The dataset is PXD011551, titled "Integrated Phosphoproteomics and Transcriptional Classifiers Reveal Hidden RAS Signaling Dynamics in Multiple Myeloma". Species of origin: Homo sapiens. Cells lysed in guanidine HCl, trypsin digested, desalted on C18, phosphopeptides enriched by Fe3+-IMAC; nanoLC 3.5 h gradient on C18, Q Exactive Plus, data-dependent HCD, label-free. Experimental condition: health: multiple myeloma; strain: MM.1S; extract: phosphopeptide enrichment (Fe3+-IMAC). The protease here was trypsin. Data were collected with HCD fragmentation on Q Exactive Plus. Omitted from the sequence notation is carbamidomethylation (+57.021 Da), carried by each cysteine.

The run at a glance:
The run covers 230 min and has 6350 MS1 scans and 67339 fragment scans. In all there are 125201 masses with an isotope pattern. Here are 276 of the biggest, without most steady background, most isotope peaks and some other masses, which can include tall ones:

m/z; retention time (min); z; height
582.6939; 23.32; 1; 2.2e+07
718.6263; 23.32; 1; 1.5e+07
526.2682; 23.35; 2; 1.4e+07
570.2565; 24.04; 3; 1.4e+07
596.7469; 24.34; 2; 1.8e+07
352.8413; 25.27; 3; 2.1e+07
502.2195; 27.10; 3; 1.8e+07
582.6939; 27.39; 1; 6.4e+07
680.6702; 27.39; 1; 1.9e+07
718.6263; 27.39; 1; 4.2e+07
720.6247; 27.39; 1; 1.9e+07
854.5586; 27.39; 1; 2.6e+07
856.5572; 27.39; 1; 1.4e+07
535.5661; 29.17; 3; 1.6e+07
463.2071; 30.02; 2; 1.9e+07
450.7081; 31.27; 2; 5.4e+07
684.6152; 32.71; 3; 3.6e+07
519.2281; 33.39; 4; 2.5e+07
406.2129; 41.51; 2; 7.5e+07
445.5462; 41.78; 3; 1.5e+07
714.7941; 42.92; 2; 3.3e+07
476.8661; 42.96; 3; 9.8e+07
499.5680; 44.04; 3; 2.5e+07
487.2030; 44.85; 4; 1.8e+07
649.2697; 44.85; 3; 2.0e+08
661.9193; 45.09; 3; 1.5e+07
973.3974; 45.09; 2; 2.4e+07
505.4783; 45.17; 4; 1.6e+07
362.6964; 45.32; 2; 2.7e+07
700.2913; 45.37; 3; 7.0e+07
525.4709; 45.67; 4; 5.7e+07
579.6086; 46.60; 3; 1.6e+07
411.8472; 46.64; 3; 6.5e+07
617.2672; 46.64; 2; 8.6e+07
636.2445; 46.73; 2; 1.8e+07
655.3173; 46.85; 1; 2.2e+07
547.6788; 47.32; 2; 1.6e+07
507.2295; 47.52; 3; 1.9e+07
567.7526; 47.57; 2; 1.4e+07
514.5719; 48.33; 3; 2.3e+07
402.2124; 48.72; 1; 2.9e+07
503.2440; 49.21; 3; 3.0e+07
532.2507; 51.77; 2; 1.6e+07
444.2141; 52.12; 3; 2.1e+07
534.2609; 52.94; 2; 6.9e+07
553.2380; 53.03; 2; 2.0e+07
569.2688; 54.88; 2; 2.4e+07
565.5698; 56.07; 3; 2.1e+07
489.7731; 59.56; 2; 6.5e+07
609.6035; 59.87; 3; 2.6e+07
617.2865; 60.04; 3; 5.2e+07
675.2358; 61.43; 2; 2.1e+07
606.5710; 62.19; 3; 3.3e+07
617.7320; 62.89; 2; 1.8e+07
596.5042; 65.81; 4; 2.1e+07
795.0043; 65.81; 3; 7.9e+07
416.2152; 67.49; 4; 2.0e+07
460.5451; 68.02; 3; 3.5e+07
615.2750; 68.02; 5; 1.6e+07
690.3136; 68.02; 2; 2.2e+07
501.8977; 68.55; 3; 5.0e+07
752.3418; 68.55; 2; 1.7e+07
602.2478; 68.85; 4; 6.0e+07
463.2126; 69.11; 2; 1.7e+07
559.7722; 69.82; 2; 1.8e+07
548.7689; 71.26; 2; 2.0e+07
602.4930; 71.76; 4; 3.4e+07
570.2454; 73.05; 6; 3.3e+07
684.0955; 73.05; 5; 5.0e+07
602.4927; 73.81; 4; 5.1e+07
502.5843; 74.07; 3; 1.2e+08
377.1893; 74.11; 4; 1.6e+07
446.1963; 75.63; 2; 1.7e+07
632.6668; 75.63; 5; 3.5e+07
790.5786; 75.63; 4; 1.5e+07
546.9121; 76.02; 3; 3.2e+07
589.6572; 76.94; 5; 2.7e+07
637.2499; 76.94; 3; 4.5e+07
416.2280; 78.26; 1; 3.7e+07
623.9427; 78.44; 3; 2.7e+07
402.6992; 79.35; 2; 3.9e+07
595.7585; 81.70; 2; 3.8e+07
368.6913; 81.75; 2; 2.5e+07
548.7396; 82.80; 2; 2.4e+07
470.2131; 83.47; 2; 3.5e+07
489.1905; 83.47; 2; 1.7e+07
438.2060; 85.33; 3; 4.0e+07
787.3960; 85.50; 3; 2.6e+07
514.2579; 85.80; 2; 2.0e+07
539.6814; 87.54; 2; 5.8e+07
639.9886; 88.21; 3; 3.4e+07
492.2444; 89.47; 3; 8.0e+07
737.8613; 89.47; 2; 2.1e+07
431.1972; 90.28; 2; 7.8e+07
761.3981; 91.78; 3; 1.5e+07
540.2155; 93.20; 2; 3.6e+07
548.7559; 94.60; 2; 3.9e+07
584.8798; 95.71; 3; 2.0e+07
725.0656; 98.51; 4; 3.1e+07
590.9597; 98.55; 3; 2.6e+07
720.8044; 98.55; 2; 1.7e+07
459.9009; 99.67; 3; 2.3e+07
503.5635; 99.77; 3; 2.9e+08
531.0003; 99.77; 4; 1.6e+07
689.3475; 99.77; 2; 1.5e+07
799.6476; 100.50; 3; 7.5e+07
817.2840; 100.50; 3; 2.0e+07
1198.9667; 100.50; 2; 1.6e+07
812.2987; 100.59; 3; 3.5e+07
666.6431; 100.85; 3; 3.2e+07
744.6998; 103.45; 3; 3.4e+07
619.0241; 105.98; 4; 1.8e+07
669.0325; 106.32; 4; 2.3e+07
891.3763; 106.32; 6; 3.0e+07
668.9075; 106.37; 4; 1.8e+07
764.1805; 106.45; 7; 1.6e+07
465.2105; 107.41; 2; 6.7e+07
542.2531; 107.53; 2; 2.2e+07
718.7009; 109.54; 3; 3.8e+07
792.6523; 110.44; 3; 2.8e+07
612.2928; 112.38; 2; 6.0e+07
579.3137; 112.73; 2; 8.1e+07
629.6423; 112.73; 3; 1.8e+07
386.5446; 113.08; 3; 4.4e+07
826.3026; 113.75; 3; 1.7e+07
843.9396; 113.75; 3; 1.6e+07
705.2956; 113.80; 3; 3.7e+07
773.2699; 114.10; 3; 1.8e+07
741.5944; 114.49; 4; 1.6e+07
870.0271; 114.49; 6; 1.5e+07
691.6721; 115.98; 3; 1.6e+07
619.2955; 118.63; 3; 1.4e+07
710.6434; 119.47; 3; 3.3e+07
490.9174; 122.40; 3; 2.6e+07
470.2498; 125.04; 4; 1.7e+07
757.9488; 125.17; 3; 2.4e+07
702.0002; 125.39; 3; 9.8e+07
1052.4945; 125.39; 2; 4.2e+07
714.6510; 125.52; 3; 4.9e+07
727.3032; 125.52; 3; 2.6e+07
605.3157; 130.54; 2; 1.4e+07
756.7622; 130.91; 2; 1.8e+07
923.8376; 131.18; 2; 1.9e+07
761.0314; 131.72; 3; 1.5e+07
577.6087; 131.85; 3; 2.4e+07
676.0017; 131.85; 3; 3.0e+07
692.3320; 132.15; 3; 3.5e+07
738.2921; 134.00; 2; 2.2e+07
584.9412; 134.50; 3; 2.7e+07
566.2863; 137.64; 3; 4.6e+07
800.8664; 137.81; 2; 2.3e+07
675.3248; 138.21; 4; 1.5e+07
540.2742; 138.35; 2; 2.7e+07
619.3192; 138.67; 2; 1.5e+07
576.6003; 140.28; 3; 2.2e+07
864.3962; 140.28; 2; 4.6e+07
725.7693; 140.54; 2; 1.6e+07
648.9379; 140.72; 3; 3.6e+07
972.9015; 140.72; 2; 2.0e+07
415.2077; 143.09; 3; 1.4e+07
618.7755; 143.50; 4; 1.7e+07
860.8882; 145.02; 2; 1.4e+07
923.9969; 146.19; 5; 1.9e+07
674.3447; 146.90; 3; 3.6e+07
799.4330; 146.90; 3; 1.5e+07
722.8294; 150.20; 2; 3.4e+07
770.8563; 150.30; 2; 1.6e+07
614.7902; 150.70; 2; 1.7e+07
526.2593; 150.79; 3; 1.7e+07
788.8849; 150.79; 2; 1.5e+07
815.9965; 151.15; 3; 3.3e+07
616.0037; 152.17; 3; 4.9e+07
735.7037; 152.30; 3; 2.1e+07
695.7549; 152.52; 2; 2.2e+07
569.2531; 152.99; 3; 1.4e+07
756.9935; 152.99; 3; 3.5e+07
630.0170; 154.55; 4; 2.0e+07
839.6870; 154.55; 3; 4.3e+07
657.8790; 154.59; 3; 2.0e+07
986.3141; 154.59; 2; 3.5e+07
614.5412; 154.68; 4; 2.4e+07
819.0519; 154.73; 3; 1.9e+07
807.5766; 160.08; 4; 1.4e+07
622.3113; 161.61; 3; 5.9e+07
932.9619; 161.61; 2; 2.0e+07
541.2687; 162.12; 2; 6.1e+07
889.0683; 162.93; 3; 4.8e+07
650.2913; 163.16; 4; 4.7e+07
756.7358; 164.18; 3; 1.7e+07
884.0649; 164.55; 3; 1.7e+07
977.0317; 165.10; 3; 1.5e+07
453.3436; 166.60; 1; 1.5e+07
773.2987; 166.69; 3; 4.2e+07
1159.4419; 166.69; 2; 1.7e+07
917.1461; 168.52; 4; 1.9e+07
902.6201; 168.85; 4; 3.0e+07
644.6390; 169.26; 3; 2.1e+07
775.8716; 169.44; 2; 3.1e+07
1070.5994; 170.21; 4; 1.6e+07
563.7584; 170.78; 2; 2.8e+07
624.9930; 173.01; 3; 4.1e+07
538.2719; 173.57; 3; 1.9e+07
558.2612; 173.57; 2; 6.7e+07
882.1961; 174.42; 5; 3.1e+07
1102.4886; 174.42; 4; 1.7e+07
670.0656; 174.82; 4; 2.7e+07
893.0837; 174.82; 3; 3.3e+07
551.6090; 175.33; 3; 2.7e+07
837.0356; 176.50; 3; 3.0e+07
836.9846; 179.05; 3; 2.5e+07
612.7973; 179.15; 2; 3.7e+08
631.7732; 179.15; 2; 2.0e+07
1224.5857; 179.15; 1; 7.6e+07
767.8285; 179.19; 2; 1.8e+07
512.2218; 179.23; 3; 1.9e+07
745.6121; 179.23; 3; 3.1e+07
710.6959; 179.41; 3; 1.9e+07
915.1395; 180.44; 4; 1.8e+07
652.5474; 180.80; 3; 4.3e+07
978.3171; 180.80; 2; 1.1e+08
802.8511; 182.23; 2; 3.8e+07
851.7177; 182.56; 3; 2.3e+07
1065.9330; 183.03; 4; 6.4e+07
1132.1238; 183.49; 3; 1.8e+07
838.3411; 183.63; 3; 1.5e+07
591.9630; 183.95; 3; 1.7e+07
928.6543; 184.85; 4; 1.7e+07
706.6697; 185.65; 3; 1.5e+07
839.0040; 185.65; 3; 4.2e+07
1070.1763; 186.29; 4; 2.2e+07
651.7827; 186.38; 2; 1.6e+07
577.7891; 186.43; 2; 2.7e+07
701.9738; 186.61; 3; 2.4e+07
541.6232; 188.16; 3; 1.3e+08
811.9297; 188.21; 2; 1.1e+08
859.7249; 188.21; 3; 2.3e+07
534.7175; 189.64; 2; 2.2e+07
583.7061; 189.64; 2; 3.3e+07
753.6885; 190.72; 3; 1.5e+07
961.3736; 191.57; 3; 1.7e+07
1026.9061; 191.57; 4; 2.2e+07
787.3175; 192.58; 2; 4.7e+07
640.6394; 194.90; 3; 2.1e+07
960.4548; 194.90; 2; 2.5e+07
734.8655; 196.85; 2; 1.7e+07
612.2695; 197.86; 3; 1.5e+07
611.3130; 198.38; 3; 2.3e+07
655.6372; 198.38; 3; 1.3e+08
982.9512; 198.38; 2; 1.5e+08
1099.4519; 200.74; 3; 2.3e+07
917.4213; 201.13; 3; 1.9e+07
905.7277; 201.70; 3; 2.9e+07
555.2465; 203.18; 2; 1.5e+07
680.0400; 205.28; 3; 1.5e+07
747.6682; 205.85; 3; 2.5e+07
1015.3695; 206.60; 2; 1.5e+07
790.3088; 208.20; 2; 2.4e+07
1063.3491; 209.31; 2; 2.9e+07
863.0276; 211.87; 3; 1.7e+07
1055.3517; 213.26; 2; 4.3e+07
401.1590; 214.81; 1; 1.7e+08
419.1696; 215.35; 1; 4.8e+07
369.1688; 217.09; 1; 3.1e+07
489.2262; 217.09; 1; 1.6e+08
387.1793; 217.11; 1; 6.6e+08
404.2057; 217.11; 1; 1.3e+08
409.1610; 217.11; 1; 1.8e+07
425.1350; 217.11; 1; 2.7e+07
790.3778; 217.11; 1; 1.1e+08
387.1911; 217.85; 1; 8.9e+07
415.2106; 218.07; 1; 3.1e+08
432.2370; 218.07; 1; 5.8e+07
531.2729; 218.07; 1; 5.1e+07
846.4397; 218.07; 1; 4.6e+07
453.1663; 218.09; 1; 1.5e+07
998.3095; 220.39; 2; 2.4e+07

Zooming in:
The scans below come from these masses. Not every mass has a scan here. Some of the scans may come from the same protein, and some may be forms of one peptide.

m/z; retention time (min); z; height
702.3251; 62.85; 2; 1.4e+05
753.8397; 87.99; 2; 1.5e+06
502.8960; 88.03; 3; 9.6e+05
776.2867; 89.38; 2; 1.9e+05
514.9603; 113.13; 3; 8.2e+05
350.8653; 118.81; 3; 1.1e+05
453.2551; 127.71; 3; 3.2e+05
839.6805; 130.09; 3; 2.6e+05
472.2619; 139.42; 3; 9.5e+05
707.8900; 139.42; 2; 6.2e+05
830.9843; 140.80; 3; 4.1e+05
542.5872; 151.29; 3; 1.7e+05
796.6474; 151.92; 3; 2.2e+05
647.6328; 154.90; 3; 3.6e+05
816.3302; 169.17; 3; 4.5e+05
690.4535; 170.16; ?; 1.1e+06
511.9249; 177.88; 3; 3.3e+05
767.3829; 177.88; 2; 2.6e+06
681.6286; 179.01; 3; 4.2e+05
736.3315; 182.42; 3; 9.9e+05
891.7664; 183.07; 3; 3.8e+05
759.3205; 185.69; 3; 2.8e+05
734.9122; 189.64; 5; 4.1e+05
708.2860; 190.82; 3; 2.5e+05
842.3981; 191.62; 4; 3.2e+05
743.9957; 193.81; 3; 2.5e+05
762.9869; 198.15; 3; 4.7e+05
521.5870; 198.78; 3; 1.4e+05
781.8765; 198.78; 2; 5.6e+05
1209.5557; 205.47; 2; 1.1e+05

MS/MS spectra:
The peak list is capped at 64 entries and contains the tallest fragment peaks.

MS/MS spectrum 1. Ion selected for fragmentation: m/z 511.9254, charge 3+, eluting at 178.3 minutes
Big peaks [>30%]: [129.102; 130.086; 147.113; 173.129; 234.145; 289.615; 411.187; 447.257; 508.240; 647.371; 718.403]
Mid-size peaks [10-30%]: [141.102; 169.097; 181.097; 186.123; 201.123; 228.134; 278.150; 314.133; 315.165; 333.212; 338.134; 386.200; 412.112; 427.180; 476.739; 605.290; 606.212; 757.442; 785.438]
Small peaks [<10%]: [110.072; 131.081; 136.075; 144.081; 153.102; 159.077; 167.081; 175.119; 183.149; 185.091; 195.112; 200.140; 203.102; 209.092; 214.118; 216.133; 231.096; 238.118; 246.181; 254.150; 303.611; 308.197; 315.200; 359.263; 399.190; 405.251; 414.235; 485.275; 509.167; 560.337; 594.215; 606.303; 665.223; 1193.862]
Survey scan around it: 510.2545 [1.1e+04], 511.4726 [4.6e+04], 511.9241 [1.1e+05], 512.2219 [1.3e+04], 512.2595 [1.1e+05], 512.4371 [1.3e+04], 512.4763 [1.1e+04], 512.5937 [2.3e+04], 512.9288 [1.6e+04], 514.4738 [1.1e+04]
Matches:
#1 TET(+79.97)PPPLASLNVSK: 95%
Fragment matches:
  147.113 y(1)
  234.145 y(2)
  333.212 y(3)
  447.257 y(4)
  560.337 y(5)
  647.371 y(6)
  718.403 y(7)
  231.096 b(2)
  412.112 b(3)
  509.167 b(4)
  606.212 b(5)
  129.102 y(1)-H2O
  130.086 y(1)-NH3
  216.133 y(2)-H2O
  315.200 y(3)-H2O
  314.133 b(3)-H3PO4
  411.187 b(4)-H3PO4
  508.240 b(5)-H3PO4
  605.290 b(6)-H3PO4
  203.102 a(2)
  131.081 internal AS-CO
  159.077 internal AS
  173.129 internal SL-CO
  186.123 internal NV-CO
  195.112 internal PP
  200.140 internal LN-CO
  201.123 internal SL
  214.118 internal NV
  228.134 internal LN
  308.197 internal PPL
  315.165 internal SLN
  386.200 internal ASLN
  405.251 internal PPPL
  414.235 internal SLNV

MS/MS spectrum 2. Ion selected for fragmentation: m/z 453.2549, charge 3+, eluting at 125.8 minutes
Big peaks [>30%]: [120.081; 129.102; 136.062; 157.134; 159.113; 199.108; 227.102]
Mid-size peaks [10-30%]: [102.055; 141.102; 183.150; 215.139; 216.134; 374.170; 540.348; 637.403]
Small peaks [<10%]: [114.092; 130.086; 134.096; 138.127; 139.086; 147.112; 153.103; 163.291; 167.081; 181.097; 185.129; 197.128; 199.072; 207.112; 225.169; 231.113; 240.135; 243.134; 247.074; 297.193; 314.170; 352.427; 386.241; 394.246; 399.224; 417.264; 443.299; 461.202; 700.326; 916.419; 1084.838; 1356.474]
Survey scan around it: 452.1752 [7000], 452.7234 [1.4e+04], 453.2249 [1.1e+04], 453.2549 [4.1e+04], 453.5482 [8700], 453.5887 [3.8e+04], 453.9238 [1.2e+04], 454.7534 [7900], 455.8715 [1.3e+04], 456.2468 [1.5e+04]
Matches:
#1 LEAIIT(+79.97)PPPAKK: 90%
Fragment matches:
  147.112 y(1)
  443.299 y(4)
  637.403 y(6)
  243.134 b(2)
  314.170 b(3)
  540.348 b(5)
  129.102 y(1)-H2O
  130.086 y(1)-NH3
  417.264 y(8)-H3PO4(2+)
  215.139 a(2)
  102.055 immonium E

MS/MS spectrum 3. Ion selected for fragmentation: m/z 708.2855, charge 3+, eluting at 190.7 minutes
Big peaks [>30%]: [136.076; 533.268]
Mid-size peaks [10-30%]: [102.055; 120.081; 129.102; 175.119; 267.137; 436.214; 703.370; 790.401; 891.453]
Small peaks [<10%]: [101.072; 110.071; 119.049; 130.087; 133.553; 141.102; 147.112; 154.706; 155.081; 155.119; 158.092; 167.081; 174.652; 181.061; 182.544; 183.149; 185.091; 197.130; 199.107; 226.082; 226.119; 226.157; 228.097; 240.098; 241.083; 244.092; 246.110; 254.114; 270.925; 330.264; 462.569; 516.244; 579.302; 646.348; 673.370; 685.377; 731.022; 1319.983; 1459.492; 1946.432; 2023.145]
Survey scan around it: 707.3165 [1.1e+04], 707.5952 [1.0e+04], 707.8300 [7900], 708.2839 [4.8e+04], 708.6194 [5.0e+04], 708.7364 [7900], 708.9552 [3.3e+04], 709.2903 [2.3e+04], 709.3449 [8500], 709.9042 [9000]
Matches:
#1 SS(+79.97)SMSS(+79.97)LTGAYTSGIPSSSR: 5%
#2 S(+79.97)SSMSS(+79.97)LTGAYTSGIPSSSR: 5%
#3 SSS(+79.97)MSS(+79.97)LTGAYTSGIPSSSR: 5%
#4 SS(+79.97)SMSSLT(+79.97)GAYTSGIPSSSR: 5%
Same sequence; the site is what is uncertain.
Fragment matches (first sequence):
  175.119 y(1)
  436.214 y(4)
  533.268 y(5)
  267.137 y(5)(2+)
  646.348 y(6)
  703.370 y(7)
  790.401 y(8)
  891.453 y(9)
  158.092 y(1)-NH3
  516.244 y(5)-NH3
  244.092 b(3)-H3PO4
  1459.492 b(14)-H2O
  167.081 internal PS-H2O
  185.091 internal PS
  228.097 internal TSG-H2O
  246.110 internal TSG
  136.076 immonium Y

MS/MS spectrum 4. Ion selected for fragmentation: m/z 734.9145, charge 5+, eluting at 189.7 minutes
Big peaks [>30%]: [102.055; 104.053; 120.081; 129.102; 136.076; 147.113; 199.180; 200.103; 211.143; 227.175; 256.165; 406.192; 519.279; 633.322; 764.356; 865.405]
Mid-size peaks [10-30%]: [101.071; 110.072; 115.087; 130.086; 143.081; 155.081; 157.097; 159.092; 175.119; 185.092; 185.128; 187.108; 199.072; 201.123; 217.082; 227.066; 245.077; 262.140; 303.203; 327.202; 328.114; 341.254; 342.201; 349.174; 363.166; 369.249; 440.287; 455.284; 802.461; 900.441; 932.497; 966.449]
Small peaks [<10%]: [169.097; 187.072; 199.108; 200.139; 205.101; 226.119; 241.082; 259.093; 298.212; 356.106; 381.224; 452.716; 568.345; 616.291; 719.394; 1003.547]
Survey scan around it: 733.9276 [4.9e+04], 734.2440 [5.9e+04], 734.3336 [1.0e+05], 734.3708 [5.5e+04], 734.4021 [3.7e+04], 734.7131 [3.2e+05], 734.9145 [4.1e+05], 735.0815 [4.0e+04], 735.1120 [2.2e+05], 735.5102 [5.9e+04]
Matches:
#1 AALLAQYADVTDEEDEADEKDDS(+79.97)GATTMNIGSDK picked at isotope +2: 40%
#2 AALLAQYADVT(+79.97)DEEDEADEKDDSGATTMNIGSDK picked at isotope +2: 40%
Same sequence; the site is what is uncertain.
Fragment matches (first sequence):
  147.113 y(1)
  262.140 y(2)
  349.174 y(3)
  406.192 y(4)
  519.279 y(5)
  633.322 y(6)
  764.356 y(7)
  865.405 y(8)
  966.449 y(9)
  143.081 b(2)
  256.165 b(3)
  369.249 b(4)
  440.287 b(5)
  568.345 b(6)
  129.102 y(1)-H2O
  130.086 y(1)-NH3
  616.291 y(6)-NH3
  900.441 b(9)-NH3
  115.087 a(2)
  341.254 a(4)
  185.128 internal AL
  187.072 internal AD
  199.072 internal TD-H2O
  199.180 internal LL-CO
  200.103 internal AQ
  201.123 internal VT
  217.082 internal TD
  227.066 internal DE-H2O
  227.175 internal LL
  241.082 internal EE-H2O
  245.077 internal DE
  259.093 internal EE
  298.212 internal ALL
  363.166 internal AQY
  101.071 immonium Q
  102.055 immonium E
  104.053 immonium M
  136.076 immonium Y

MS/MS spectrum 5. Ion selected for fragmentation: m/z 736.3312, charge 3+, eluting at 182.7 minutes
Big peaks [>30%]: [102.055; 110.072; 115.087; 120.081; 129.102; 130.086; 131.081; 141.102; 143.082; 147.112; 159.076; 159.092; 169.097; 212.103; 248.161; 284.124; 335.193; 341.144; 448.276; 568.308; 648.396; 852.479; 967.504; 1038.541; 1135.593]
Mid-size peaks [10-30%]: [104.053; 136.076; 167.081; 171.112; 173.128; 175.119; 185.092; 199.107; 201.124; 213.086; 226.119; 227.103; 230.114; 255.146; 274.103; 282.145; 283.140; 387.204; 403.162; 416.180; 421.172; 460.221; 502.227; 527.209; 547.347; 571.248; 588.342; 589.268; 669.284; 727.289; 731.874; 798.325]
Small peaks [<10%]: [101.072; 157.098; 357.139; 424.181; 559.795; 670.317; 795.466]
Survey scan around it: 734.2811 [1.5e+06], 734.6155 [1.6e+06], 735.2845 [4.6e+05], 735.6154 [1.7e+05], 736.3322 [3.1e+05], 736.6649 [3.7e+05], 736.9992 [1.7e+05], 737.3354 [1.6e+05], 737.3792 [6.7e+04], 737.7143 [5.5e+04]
Matches:
#1 AASADSTTEGT(+79.97)PADGFTVLSTK: 30%
#2 AASADS(+79.97)TTEGTPADGFTVLSTK: 25%
#3 AASADSTT(+79.97)EGTPADGFTVLSTK: 25%
#4 AASADST(+79.97)TEGTPADGFTVLSTK: 20%
Same sequence; the site is what is uncertain.
Fragment matches (first sequence):
  147.112 y(1)
  248.161 y(2)
  335.193 y(3)
  448.276 y(4)
  547.347 y(5)
  648.396 y(6)
  795.466 y(7)
  852.479 y(8)
  967.504 y(9)
  1038.541 y(10)
  1135.593 y(11)
  568.308 y(11)(2+)
  143.082 b(2)
  230.114 b(3)
  416.180 b(5)
  129.102 y(1)-H2O
  130.086 y(1)-NH3
  159.092 y(3)-H2O(2+)
  559.795 y(11)-NH3(2+)
  212.103 b(3)-H2O
  283.140 b(4)-H2O
  115.087 a(2)
  131.081 internal AS-CO
  141.102 internal PA-CO
  159.076 internal AS
  169.097 internal PA
  173.128 internal TV-CO
  201.124 internal TV
  274.103 internal SAD
  284.124 internal PAD
  341.144 internal PADG
  421.172 internal DGFT
  102.055 immonium E
  120.081 immonium F

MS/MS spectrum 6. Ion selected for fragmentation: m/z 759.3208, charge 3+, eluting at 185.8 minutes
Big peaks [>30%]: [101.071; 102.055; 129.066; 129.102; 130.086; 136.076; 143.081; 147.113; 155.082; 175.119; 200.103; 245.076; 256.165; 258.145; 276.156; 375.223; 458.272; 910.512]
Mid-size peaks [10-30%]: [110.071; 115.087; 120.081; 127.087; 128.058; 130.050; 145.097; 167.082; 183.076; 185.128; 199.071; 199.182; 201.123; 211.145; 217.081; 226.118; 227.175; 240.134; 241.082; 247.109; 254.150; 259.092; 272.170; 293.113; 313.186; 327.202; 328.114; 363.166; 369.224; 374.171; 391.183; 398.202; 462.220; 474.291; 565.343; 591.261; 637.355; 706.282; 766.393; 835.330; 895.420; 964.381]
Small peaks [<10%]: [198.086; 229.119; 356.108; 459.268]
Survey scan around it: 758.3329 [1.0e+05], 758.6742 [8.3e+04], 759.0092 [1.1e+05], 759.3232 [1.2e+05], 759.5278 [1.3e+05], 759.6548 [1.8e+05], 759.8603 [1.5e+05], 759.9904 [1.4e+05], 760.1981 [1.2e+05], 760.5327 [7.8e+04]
Matches:
#1 AALLAQYADVT(+79.97)DEEDEADEK: 95%
Fragment matches:
  147.113 y(1)
  276.156 y(2)
  391.183 y(3)
  462.220 y(4)
  591.261 y(5)
  706.282 y(6)
  835.330 y(7)
  964.381 y(8)
  143.081 b(2)
  256.165 b(3)
  129.102 y(1)-H2O
  130.086 y(1)-NH3
  258.145 y(2)-H2O
  115.087 a(2)
  313.186 internal LAQ
  363.166 internal AQY
  101.071 immonium Q
  102.055 immonium E
  136.076 immonium Y

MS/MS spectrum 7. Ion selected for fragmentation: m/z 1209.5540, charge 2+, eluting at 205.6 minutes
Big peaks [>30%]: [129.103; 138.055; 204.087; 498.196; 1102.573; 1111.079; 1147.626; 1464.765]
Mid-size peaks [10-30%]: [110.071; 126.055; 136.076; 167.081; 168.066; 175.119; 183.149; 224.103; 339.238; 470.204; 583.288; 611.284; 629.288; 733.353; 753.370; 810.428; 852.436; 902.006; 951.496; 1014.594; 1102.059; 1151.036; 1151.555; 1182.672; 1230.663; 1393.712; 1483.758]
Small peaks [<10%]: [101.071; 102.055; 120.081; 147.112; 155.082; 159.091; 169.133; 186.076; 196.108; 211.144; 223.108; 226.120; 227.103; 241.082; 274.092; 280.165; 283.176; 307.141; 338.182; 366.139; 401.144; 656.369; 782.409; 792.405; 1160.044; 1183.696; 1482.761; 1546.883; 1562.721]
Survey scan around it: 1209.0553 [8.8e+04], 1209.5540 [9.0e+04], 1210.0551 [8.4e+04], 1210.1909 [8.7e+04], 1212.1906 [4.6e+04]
Matches:
#1 EYGS(+79.97)PLKAYT(+79.97)PVVVTQWYR picked at isotope +1: 80%
Fragment matches:
  175.119 y(1)
  338.182 y(2)
  753.370 y(5)
  852.436 y(6)
  951.496 y(7)
  1147.626 y(9)
  1230.663 y(10)-H3PO4
  1464.765 y(12)-H3PO4
  902.006 y(15)-H3PO4(2+)
  629.288 b(6)-H3PO4
  102.055 a(1)
  339.238 internal PLK
  101.071 immonium Q
  136.076 immonium Y
  159.091 immonium W

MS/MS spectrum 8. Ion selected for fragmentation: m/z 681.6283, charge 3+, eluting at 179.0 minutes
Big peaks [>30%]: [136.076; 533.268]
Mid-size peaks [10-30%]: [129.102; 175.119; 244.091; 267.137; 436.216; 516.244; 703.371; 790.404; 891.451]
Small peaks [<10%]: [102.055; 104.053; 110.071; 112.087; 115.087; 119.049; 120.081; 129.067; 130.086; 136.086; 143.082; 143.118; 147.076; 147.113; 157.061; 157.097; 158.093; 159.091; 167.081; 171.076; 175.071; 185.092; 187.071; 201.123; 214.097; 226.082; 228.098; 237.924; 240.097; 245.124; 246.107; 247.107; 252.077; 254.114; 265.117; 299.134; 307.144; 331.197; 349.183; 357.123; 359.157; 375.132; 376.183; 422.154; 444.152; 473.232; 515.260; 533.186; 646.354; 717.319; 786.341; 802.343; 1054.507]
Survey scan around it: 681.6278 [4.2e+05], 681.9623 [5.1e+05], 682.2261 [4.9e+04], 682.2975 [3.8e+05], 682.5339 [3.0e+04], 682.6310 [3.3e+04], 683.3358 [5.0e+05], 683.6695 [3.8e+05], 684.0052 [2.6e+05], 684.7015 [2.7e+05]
Matches:
#1 SSSMSS(+79.97)LTGAYTSGIPSSSR: 30%
#2 SSS(+79.97)MSSLTGAYTSGIPSSSR: 25%
#3 SSSMSSLT(+79.97)GAYTSGIPSSSR: 20%
#4 SSSMS(+79.97)SLTGAYTSGIPSSSR: 15%
Same sequence; the site is what is uncertain.
Fragment matches (first sequence):
  175.119 y(1)
  349.183 y(3)
  436.216 y(4)
  533.268 y(5)
  267.137 y(5)(2+)
  646.354 y(6)
  703.371 y(7)
  790.404 y(8)
  891.451 y(9)
  1054.507 y(10)
  175.071 b(2)
  158.093 y(1)-NH3
  245.124 y(2)-NH3
  515.260 y(5)-H2O
  516.244 y(5)-NH3
  157.061 b(2)-H2O
  244.091 b(3)-H2O
  375.132 b(4)-H2O
  147.076 a(2)
  129.067 internal GA
  157.097 internal PS-CO
  167.081 internal PS-H2O
  185.092 internal PS
  228.098 internal TSG-H2O
  246.107 internal TSG
  247.107 internal YT-H2O
  265.117 internal YT
  359.157 internal PSSS
  104.053 immonium M
  112.087 immonium R-NH3
  136.076 immonium Y

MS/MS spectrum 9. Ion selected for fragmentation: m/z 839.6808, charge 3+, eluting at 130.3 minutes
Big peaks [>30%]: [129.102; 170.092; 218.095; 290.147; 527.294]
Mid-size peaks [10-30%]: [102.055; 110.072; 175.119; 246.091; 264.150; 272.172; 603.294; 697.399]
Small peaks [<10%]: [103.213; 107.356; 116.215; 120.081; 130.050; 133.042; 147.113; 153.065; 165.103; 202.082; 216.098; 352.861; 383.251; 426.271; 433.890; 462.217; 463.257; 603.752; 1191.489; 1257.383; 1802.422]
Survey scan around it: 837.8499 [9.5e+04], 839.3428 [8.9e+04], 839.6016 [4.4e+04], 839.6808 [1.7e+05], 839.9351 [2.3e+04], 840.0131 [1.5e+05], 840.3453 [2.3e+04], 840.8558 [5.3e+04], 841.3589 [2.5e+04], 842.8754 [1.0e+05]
Matches:
#1 KSNCLGTDEDSQDSS(+79.97)DGIPSAPR picked at isotope +1: 25%
#2 KSNCLGTDEDSQDS(+79.97)SDGIPSAPR picked at isotope +1: 25%
#3 KSNCLGTDEDS(+79.97)QDSSDGIPSAPR picked at isotope +1: 10%
Same sequence; the site is what is uncertain.
Fragment matches (first sequence):
  175.119 y(1)
  272.172 y(2)
  527.294 y(5)
  264.150 y(5)(2+)
  697.399 y(7)
  603.294 b(5)
  102.055 immonium E
  133.042 immonium C(cam)

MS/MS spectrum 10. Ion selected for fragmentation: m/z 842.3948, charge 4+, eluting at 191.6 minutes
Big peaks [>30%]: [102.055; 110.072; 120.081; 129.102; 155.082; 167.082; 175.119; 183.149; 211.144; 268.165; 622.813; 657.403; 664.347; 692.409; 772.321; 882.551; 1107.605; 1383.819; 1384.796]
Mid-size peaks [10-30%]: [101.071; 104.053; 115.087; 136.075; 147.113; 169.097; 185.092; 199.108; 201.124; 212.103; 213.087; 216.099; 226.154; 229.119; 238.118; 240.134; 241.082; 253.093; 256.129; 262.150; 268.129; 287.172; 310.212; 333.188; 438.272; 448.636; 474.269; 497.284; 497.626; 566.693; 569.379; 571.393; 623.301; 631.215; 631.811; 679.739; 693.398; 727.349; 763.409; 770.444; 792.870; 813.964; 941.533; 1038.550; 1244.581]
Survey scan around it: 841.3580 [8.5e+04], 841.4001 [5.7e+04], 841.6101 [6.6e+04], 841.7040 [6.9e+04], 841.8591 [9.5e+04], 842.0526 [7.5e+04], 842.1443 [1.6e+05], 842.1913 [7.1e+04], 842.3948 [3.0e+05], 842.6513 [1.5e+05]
Matches:
#1 HDS(+79.97)SGSGHS(+79.97)AFEPLVASGVPASFVPKPGSLKR picked at isotope +1: 20%
#2 HDSSGS(+79.97)GHS(+79.97)AFEPLVASGVPASFVPKPGSLKR picked at isotope +1: 15%
#3 HDSS(+79.97)GSGHS(+79.97)AFEPLVASGVPASFVPKPGSLKR picked at isotope +1: 15%
#4 HDS(+79.97)SGS(+79.97)GHSAFEPLVASGVPASFVPKPGSLKR picked at isotope +1: 15%
Same sequence; the site is what is uncertain.
Fragment matches (first sequence):
  175.119 y(1)
  657.403 y(6)
  882.551 y(8)
  1383.819 y(13)
  692.409 y(13)(2+)
  770.444 y(15)(2+)
  813.964 y(16)(2+)
  253.093 b(2)
  497.626 b(9)-H2O(2+)
  566.693 b(11)-H3PO4(2+)
  631.215 b(12)-H3PO4(2+)
  679.739 b(13)-H3PO4(2+)
  216.099 internal ASG
  238.118 internal PAS-H2O
  256.129 internal PAS
  268.165 internal VPA
  310.212 internal PLV
  102.055 immonium E
  110.072 immonium H
  120.081 immonium F

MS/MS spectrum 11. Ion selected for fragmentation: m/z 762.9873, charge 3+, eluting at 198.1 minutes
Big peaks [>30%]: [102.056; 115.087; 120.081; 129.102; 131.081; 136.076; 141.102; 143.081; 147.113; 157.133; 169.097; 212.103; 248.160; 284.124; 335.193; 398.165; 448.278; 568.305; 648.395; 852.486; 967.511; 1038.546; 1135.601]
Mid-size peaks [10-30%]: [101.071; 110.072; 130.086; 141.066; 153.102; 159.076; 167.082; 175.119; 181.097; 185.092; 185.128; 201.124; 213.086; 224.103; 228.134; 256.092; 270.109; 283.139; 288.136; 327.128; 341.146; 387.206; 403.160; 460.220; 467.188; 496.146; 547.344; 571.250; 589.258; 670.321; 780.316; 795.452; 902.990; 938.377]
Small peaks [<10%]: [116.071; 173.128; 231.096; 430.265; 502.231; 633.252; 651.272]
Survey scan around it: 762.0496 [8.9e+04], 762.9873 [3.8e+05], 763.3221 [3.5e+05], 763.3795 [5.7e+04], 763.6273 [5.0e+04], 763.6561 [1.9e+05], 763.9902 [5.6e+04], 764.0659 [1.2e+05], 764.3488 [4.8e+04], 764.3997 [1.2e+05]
Matches:
#1 AAS(+79.97)ADSTT(+79.97)EGTPADGFTVLSTK: 30%
#2 AAS(+79.97)ADSTTEGT(+79.97)PADGFTVLSTK: 25%
#3 AAS(+79.97)ADS(+79.97)TTEGTPADGFTVLSTK: 20%
#4 AAS(+79.97)ADST(+79.97)TEGTPADGFTVLSTK: 15%
Same sequence; the site is what is uncertain.
Fragment matches (first sequence):
  147.113 y(1)
  248.160 y(2)
  335.193 y(3)
  448.278 y(4)
  547.344 y(5)
  648.395 y(6)
  795.452 y(7)
  852.486 y(8)
  967.511 y(9)
  1038.546 y(10)
  1135.601 y(11)
  568.305 y(11)(2+)
  143.081 b(2)
  496.146 b(5)
  129.102 y(1)-H2O
  130.086 y(1)-NH3
  116.071 y(2)-NH3(2+)
  430.265 y(4)-H2O
  212.103 b(3)-H3PO4
  283.139 b(4)-H3PO4
  398.165 b(5)-H3PO4
  115.087 a(2)
  131.081 internal GT-CO
  141.066 internal GT-H2O
  141.102 internal PA-CO
  159.076 internal GT
  169.097 internal PA
  173.128 internal TV-CO
  201.124 internal TV
  284.124 internal PAD
  341.146 internal PADG
  102.056 immonium E
  120.081 immonium F

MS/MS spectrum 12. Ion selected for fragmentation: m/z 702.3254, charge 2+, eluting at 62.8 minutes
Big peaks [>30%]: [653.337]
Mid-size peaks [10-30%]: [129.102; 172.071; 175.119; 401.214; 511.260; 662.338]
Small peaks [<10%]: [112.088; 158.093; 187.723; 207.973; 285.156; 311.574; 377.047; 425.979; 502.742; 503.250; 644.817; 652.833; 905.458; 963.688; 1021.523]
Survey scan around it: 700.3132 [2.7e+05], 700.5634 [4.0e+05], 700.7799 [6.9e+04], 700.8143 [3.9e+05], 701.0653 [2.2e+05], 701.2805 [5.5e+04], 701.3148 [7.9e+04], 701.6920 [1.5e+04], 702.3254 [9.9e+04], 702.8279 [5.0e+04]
Matches:
#1 NGLPGSRPGS(+79.97)PER: 75%
#2 NGLPGS(+79.97)RPGSPER: 10%
Same sequence; the site is what is uncertain.
Fragment matches (first sequence):
  175.119 y(1)
  401.214 y(3)
  172.071 b(2)
  285.156 b(3)
  158.093 y(1)-NH3
  1021.523 y(10)-H3PO4
  511.260 y(10)-H3PO4(2+)
  905.458 b(10)-H3PO4
  653.337 prec-H3PO4(2+)
  112.088 immonium R-NH3

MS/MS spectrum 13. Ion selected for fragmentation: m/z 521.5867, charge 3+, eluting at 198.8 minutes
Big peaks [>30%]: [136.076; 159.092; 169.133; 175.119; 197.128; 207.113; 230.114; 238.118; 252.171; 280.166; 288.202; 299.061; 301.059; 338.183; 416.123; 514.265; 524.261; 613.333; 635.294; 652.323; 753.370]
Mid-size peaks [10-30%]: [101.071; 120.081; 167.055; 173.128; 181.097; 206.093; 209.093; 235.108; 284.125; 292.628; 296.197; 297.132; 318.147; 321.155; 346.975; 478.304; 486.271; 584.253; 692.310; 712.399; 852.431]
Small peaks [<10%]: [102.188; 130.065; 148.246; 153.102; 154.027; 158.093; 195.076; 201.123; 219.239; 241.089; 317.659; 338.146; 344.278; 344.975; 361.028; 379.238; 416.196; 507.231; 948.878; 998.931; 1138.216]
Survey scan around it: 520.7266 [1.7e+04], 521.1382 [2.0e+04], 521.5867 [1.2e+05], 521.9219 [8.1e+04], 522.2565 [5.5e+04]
Matches:
#1 AYT(+79.97)PVVVTQWYR: 99%
Fragment matches:
  175.119 y(1)
  338.183 y(2)
  524.261 y(3)
  652.323 y(4)
  753.370 y(5)
  852.431 y(6)
  235.108 b(2)
  416.123 b(3)
  158.093 y(1)-NH3
  321.155 y(2)-NH3
  507.231 y(3)-NH3
  635.294 y(4)-NH3
  318.147 b(3)-H3PO4
  514.265 b(5)-H3PO4
  613.333 b(6)-H3PO4
  712.399 b(7)-H3PO4
  207.113 a(2)
  169.133 internal PV-CO
  173.128 internal VT-CO
  197.128 internal PV
  201.123 internal VT
  230.114 internal TQ
  296.197 internal PVV
  416.196 internal TQW
  101.071 immonium Q
  136.076 immonium Y
  159.092 immonium W

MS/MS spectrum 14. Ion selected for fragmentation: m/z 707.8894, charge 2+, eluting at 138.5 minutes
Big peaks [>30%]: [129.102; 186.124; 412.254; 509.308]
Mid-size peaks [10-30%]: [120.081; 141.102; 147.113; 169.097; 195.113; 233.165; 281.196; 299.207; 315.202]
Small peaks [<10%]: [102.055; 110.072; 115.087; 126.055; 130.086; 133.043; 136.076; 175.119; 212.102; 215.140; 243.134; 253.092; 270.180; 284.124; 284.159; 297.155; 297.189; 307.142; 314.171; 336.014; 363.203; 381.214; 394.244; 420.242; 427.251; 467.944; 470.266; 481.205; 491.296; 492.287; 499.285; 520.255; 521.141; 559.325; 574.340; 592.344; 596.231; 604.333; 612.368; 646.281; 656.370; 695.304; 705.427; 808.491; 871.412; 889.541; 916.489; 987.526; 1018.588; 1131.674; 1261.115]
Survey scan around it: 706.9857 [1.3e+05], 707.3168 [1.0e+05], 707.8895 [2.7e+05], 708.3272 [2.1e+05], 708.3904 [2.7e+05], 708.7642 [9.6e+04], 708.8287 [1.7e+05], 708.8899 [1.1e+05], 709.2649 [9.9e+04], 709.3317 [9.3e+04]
Matches:
#1 GKLEAIIT(+79.97)PPPAK: 99%
Fragment matches:
  147.113 y(1)
  315.202 y(3)
  412.254 y(4)
  509.308 y(5)
  916.489 y(8)
  987.526 y(9)
  186.124 b(2)
  299.207 b(3)
  499.285 b(5)
  612.368 b(6)
  129.102 y(1)-H2O
  130.086 y(1)-NH3
  297.189 y(3)-H2O
  394.244 y(4)-H2O
  492.287 y(5)-NH3
  592.344 y(6)-H3PO4
  705.427 y(7)-H3PO4
  889.541 y(9)-H3PO4
  1018.588 y(10)-H3PO4
  1131.674 y(11)-H3PO4
  169.097 b(2)-NH3
  281.196 b(3)-H2O
  808.491 b(8)-H3PO4
  195.113 internal PP
  215.140 internal LE-CO
  243.134 internal LE
  314.171 internal LEA
  363.203 internal PPPA
  427.251 internal LEAI
  102.055 immonium E

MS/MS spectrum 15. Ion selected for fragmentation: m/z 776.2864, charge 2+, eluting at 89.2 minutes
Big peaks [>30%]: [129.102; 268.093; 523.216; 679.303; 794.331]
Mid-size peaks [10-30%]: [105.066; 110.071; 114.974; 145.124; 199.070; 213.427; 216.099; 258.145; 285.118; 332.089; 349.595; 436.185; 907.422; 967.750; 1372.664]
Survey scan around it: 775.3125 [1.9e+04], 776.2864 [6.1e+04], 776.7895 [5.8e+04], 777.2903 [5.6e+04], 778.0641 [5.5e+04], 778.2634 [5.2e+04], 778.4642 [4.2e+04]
Matches:
#1 SQS(+79.97)M(+15.99)DIDGVSCEK: 98%
Fragment matches:
  436.185 y(3)
  523.216 y(4)
  679.303 y(6)
  794.331 y(7)
  907.422 y(8)
  216.099 b(2)
  129.102 y(1)-H2O
  258.145 y(2)-H2O
  199.070 b(2)-NH3
  285.118 b(3)-H3PO4

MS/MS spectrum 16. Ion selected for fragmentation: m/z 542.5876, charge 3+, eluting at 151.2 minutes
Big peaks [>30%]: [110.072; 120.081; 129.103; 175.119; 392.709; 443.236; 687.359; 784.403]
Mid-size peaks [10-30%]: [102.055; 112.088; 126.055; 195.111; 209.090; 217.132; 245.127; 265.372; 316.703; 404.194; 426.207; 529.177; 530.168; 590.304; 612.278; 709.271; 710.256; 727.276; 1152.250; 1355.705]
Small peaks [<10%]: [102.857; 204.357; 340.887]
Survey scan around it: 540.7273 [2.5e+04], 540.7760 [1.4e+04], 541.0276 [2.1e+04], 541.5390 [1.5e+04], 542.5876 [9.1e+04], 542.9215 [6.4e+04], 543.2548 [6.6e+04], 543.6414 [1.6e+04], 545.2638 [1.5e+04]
Matches:
#1 QPS(+79.97)PGPTPPPFPGNR: 80%
#2 QPSPGPT(+79.97)PPPFPGNR: 10%
Same sequence; the site is what is uncertain.
Fragment matches (first sequence):
  175.119 y(1)
  443.236 y(4)
  590.304 y(5)
  687.359 y(6)
  784.403 y(7)
  392.709 y(7)(2+)
  426.207 y(4)-NH3
  209.090 b(2)-NH3
  529.177 b(5)-H2O
  530.168 b(5)-NH3
  727.276 b(7)-H2O
  195.111 internal PP
  217.132 internal PF-CO
  245.127 internal PF
  112.088 immonium R-NH3
  120.081 immonium F

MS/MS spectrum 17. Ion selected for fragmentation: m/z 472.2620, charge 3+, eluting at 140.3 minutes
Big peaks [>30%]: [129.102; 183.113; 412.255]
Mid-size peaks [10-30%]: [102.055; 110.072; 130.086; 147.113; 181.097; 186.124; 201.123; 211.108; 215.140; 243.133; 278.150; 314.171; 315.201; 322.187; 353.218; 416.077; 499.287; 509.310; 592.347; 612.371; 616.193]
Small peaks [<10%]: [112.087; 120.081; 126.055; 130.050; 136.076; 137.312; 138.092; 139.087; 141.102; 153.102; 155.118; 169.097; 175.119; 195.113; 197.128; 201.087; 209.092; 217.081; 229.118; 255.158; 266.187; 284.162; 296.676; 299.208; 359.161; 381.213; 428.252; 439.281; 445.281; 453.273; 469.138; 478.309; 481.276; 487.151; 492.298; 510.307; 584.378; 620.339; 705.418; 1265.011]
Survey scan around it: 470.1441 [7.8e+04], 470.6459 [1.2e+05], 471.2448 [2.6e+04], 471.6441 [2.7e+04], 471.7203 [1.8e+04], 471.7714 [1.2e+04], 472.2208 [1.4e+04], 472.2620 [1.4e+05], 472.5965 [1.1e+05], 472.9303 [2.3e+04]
The same neutral mass as scan 14, at another charge, but 2 min later. Shared peaks include scan 14's b(2), b(3), b(5), b(6), y(1), y(3), y(4) and y(5).
Matches:
#1 GKLEAIIT(+79.97)PPPAK: 99%
Fragment matches:
  147.113 y(1)
  315.201 y(3)
  412.255 y(4)
  509.310 y(5)
  255.158 y(5)(2+)
  186.124 b(2)
  299.208 b(3)
  428.252 b(4)
  499.287 b(5)
  612.371 b(6)
  129.102 y(1)-H2O
  130.086 y(1)-NH3
  201.123 y(2)-NH3
  592.347 y(6)-H3PO4
  296.676 y(6)-H3PO4(2+)
  353.218 y(7)-H3PO4(2+)
  445.281 y(9)-H3PO4(2+)
  169.097 b(2)-NH3
  141.102 b(3)-H2O(2+)
  481.276 b(5)-H2O
  453.273 b(9)-H3PO4(2+)
  584.378 a(6)
  314.171 internal LEA
  102.055 immonium E

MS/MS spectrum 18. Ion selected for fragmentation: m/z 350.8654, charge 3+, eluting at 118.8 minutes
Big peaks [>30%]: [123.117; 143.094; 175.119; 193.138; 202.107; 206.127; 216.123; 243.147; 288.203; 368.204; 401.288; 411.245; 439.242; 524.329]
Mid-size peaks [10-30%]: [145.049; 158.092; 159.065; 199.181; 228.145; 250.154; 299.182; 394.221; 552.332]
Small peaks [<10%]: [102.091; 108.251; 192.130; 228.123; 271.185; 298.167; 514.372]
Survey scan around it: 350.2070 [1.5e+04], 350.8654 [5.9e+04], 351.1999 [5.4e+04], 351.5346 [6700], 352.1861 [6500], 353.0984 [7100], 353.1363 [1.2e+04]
Matches:
#1 RAAS(+79.97)ALLLR: 99%
Fragment matches:
  175.119 y(1)
  288.203 y(2)
  401.288 y(3)
  514.372 y(4)
  228.145 b(2)
  299.182 b(3)
  158.092 y(1)-NH3
  368.204 b(4)-H3PO4
  439.242 b(5)-H3PO4
  271.185 a(3)

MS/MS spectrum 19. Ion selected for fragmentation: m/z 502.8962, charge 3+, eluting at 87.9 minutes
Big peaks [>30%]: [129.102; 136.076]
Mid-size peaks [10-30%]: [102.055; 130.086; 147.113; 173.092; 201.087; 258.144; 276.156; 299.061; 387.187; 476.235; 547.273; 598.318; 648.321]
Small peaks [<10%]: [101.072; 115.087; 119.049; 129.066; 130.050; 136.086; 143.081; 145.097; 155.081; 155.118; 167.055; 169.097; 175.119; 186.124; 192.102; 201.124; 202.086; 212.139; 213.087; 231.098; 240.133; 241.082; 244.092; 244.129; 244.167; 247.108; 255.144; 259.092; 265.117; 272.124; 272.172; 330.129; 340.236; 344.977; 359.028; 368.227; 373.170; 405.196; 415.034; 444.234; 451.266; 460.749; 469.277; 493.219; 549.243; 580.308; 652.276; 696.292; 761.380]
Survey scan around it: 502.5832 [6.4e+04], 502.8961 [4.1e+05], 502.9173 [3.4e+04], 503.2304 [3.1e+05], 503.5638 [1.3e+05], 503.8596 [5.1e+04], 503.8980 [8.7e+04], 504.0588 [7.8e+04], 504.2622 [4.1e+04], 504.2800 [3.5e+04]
Matches:
#1 KGS(+79.97)ITEYTAAEEK: 95%
#2 KGSIT(+79.97)EYTAAEEK: 5%
Same sequence; the site is what is uncertain.
Fragment matches (first sequence):
  147.113 y(1)
  276.156 y(2)
  405.196 y(3)
  476.235 y(4)
  547.273 y(5)
  648.321 y(6)
  186.124 b(2)
  696.292 b(6)
  129.102 y(1)-H2O
  130.086 y(1)-NH3
  258.144 y(2)-H2O
  387.187 y(3)-H2O
  652.276 y(11)-H2O(2+)
  169.097 b(2)-NH3
  255.144 b(3)-H3PO4
  368.227 b(4)-H3PO4
  469.277 b(5)-H3PO4
  549.243 b(5)-H2O
  598.318 b(6)-H3PO4
  761.380 b(7)-H3PO4
  115.087 internal AA-CO
  143.081 internal AA
  145.097 internal TA-CO
  155.081 internal TA-H2O
  173.092 internal TA
  201.087 internal AE
  213.087 internal TE-H2O
  231.098 internal TE
  241.082 internal EE-H2O
  244.129 internal TAA
  247.108 internal YT-H2O
  259.092 internal EE
  265.117 internal YT
  272.124 internal AAE
  330.129 internal AEE
  373.170 internal TAAE
  102.055 immonium E
  136.076 immonium Y

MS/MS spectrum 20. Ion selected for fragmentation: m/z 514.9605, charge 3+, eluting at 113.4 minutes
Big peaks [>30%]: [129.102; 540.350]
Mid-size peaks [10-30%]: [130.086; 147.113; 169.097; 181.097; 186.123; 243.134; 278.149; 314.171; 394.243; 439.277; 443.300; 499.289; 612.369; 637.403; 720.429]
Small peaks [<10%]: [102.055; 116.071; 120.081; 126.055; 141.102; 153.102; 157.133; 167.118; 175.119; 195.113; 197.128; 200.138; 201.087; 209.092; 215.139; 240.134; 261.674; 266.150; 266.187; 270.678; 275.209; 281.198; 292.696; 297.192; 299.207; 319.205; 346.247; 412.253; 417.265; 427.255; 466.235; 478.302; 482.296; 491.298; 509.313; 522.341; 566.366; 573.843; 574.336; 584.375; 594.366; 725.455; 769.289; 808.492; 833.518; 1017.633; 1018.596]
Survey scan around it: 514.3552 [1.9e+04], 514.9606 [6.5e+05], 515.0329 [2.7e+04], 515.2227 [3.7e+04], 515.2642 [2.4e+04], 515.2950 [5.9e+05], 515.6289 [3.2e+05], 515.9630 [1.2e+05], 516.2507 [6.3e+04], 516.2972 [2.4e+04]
Relative to scan 14, this peptide measures about 128.10 Da heavier. Recurring here: scan 14's b(2), b(3), b(5), b(6) and y(1). Moved by the same mass: scan 14's y(3) to 443.300 (y(4) here), y(4) to 540.350 (y(5) here), y(5) to 637.403 (y(6) here).
Matches:
#1 GKLEAIIT(+79.97)PPPAKK: 99%
Fragment matches:
  147.113 y(1)
  275.209 y(2)
  346.247 y(3)
  443.300 y(4)
  540.350 y(5)
  270.678 y(5)(2+)
  637.403 y(6)
  319.205 y(6)(2+)
  186.123 b(2)
  299.207 b(3)
  499.289 b(5)
  612.369 b(6)
  725.455 b(7)
  129.102 y(1)-H2O
  130.086 y(1)-NH3
  833.518 y(8)-H3PO4
  417.265 y(8)-H3PO4(2+)
  573.843 y(11)-H3PO4(2+)
  169.097 b(2)-NH3
  281.198 b(3)-H2O
  141.102 b(3)-H2O(2+)
  594.366 b(6)-H2O
  808.492 b(8)-H3PO4
  584.375 a(6)
  482.296 prec-H3PO4(3+)
  167.118 internal PP-CO
  195.113 internal PP
  200.138 internal AK
  201.087 internal EA
  215.139 internal LE-CO
  243.134 internal LE
  266.150 internal PPA
  297.192 internal PAK
  314.171 internal LEA
  394.243 internal PPAK
  427.255 internal LEAI
  491.298 internal PPPAK
  102.055 immonium E

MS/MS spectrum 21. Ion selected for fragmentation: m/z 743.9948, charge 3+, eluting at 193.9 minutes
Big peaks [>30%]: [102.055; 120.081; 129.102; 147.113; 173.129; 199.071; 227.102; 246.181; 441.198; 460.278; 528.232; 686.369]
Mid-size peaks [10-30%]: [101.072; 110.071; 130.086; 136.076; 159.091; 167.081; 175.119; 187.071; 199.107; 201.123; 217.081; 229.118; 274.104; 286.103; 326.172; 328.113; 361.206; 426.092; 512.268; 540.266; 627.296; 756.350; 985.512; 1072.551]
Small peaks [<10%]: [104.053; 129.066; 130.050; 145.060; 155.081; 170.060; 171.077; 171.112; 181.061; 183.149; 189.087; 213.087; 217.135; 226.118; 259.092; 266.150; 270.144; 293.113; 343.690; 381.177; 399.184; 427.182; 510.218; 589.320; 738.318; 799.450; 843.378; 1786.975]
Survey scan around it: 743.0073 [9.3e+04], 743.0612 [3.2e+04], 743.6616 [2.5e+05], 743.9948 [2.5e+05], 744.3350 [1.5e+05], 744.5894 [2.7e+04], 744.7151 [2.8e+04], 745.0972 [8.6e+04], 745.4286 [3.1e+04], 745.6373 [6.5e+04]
Matches:
#1 SLS(+79.97)EEVESSESGELPEVDVK picked at isotope +1: 80%
#2 SLSEEVESS(+79.97)ESGELPEVDVK picked at isotope +1: 5%
#3 S(+79.97)LSEEVESSESGELPEVDVK picked at isotope +1: 5%
#4 SLSEEVES(+79.97)SESGELPEVDVK picked at isotope +1: 5%
Same sequence; the site is what is uncertain.
Fragment matches (first sequence):
  147.113 y(1)
  246.181 y(2)
  361.206 y(3)
  460.278 y(4)
  589.320 y(5)
  686.369 y(6)
  343.690 y(6)(2+)
  799.450 y(7)
  985.512 y(9)
  1072.551 y(10)
  201.123 b(2)
  129.102 y(1)-H2O
  130.086 y(1)-NH3
  270.144 b(3)-H3PO4
  399.184 b(4)-H3PO4
  528.232 b(5)-H3PO4
  627.296 b(6)-H3PO4
  756.350 b(7)-H3PO4
  843.378 b(8)-H3PO4
  173.129 a(2)
  274.104 internal ESG
  326.172 internal PEV
  426.092 internal S(+79.97)EE
  441.198 internal PEVD
  540.266 internal PEVDV
  102.055 immonium E

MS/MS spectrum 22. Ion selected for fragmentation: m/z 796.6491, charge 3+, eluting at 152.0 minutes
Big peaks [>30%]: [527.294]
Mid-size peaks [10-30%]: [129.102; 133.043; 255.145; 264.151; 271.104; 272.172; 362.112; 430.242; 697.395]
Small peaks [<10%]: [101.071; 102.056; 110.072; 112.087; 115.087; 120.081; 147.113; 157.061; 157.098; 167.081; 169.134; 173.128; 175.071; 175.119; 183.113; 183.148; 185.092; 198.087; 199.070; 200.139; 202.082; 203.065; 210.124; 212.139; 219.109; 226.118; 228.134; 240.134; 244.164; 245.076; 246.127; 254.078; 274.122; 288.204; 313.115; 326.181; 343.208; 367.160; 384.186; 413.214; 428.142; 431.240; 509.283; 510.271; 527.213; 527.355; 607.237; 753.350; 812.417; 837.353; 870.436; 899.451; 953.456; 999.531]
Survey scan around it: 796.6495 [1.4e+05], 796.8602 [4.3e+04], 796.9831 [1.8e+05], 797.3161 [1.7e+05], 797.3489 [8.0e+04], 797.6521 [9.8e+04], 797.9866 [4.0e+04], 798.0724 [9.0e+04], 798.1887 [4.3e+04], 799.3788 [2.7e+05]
Matches:
#1 SNCLGTDEDSQDS(+79.97)SDGIPSAPR: 40%
#2 SNCLGTDEDS(+79.97)QDSSDGIPSAPR: 35%
#3 SNCLGT(+79.97)DEDSQDSSDGIPSAPR: 10%
Same sequence; the site is what is uncertain.
Fragment matches (first sequence):
  175.119 y(1)
  272.172 y(2)
  343.208 y(3)
  430.242 y(4)
  527.294 y(5)
  264.151 y(5)(2+)
  697.395 y(7)
  812.417 y(8)
  899.451 y(9)
  202.082 b(2)
  362.112 b(3)
  255.145 y(2)-NH3
  326.181 y(3)-NH3
  413.214 y(4)-NH3
  509.283 y(5)-H2O
  510.271 y(5)-NH3
  157.098 internal PS-CO
  167.081 internal PS-H2O
  175.071 internal DS-CO
  185.092 internal PS
  203.065 internal DS
  245.076 internal DE
  246.127 internal CL-CO
  274.122 internal CL
  101.071 immonium Q
  102.056 immonium E
  112.087 immonium R-NH3
  133.043 immonium C(cam)

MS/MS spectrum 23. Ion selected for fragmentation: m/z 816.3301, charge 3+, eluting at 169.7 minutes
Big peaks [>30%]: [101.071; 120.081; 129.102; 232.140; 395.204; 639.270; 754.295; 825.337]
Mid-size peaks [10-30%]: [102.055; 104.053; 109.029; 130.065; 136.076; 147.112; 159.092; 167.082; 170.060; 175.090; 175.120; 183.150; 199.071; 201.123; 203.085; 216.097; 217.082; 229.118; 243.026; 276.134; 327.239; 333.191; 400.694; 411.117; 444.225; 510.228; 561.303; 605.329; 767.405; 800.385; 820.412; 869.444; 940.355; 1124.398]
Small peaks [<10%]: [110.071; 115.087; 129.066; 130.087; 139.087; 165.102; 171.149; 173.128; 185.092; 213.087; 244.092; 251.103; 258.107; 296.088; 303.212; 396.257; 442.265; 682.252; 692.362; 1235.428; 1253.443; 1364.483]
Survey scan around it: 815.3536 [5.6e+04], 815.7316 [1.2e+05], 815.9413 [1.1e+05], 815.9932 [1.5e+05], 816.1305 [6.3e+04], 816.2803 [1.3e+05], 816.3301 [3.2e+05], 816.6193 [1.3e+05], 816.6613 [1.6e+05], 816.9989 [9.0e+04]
Matches: unidentified

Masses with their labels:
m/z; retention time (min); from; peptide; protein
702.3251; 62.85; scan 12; NGLPGSRPGS(+79.97)PER (site uncertain); KAT5
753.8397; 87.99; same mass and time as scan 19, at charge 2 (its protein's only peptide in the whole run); KGS(+79.97)ITEYTAAEEK (site uncertain); BNIP2 (rests on one peptide)
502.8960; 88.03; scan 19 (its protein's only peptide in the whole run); KGS(+79.97)ITEYTAAEEK (site uncertain); BNIP2 (rests on one peptide)
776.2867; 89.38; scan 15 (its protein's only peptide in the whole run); SQS(+79.97)M(+15.99)DIDGVSCEK; UBE4B (rests on one peptide)
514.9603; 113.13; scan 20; GKLEAIIT(+79.97)PPPAKK; MACROH2A1
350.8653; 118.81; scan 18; RAAS(+79.97)ALLLR; ISCU
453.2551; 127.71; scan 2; LEAIIT(+79.97)PPPAKK; MACROH2A1
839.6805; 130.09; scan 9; KSNCLGTDEDSQDSS(+79.97)DGIPSAPR picked at isotope +1 (only a guess); KAT5, if the peptide is right
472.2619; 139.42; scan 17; GKLEAIIT(+79.97)PPPAK; MACROH2A1
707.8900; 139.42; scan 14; GKLEAIIT(+79.97)PPPAK; MACROH2A1
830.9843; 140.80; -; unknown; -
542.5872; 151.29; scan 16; QPS(+79.97)PGPTPPPFPGNR (site uncertain); WIPF1
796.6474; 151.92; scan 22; SNCLGTDEDSQDS(+79.97)SDGIPSAPR (site uncertain); KAT5
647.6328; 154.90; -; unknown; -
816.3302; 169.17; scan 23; unknown; -
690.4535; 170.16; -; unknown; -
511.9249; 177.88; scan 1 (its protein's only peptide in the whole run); TET(+79.97)PPPLASLNVSK; LSM12 (rests on one peptide)
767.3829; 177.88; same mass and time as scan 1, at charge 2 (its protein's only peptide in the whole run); TET(+79.97)PPPLASLNVSK; LSM12 (rests on one peptide)
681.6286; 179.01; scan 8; SSSMSS(+79.97)LTGAYTSGIPSSSR (site uncertain); POM121C
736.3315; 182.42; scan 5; AASADSTTEGT(+79.97)PADGFTVLSTK (site uncertain); MACROH2A1
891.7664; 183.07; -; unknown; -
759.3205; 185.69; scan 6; AALLAQYADVT(+79.97)DEEDEADEK; CCDC43
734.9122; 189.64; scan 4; AALLAQYADVTDEEDEADEKDDS(+79.97)GATTMNIGSDK picked at isotope +2 (site uncertain); CCDC43
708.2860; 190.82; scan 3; SS(+79.97)SMSS(+79.97)LTGAYTSGIPSSSR (only a guess); POM121C, if the peptide is right
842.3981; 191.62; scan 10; HDS(+79.97)SGSGHS(+79.97)AFEPLVASGVPASFVPKPGSLKR picked at isotope +1 (only a guess); POM121C, if the peptide is right
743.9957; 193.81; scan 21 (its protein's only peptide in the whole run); SLS(+79.97)EEVESSESGELPEVDVK picked at isotope +1 (site uncertain); AKAP11 (rests on one peptide)
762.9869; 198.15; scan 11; AAS(+79.97)ADSTT(+79.97)EGTPADGFTVLSTK (site uncertain); MACROH2A1
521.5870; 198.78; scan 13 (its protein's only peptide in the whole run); AYT(+79.97)PVVVTQWYR; CDK11A (rests on one peptide)
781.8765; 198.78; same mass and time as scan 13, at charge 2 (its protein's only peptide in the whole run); AYT(+79.97)PVVVTQWYR; CDK11A (rests on one peptide)
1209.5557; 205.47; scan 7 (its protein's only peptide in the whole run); EYGS(+79.97)PLKAYT(+79.97)PVVVTQWYR picked at isotope +1 (uncertain); CDK11A, if the peptide is right (rests on one peptide)

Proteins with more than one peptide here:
- Scans 2, 5, 11, 14, 17 and 20: 4 peptides of Core histone macro-H2A.1 (MACROH2A1, O75367). These scans cover residues 122-135 and 168-189 of its 369 residues.
- Scans 4 and 6: 2 peptides of Coiled-coil domain-containing protein 43 (CCDC43, Q96MW1). These scans cover residues 129-162 of its 224 residues.
- Scans 12 and 22: 2 peptides of Histone acetyltransferase KAT5 (KAT5, Q92993). These scans cover residues 81-93 and 190-211 of its 513 residues. Scan 9 may belong here too.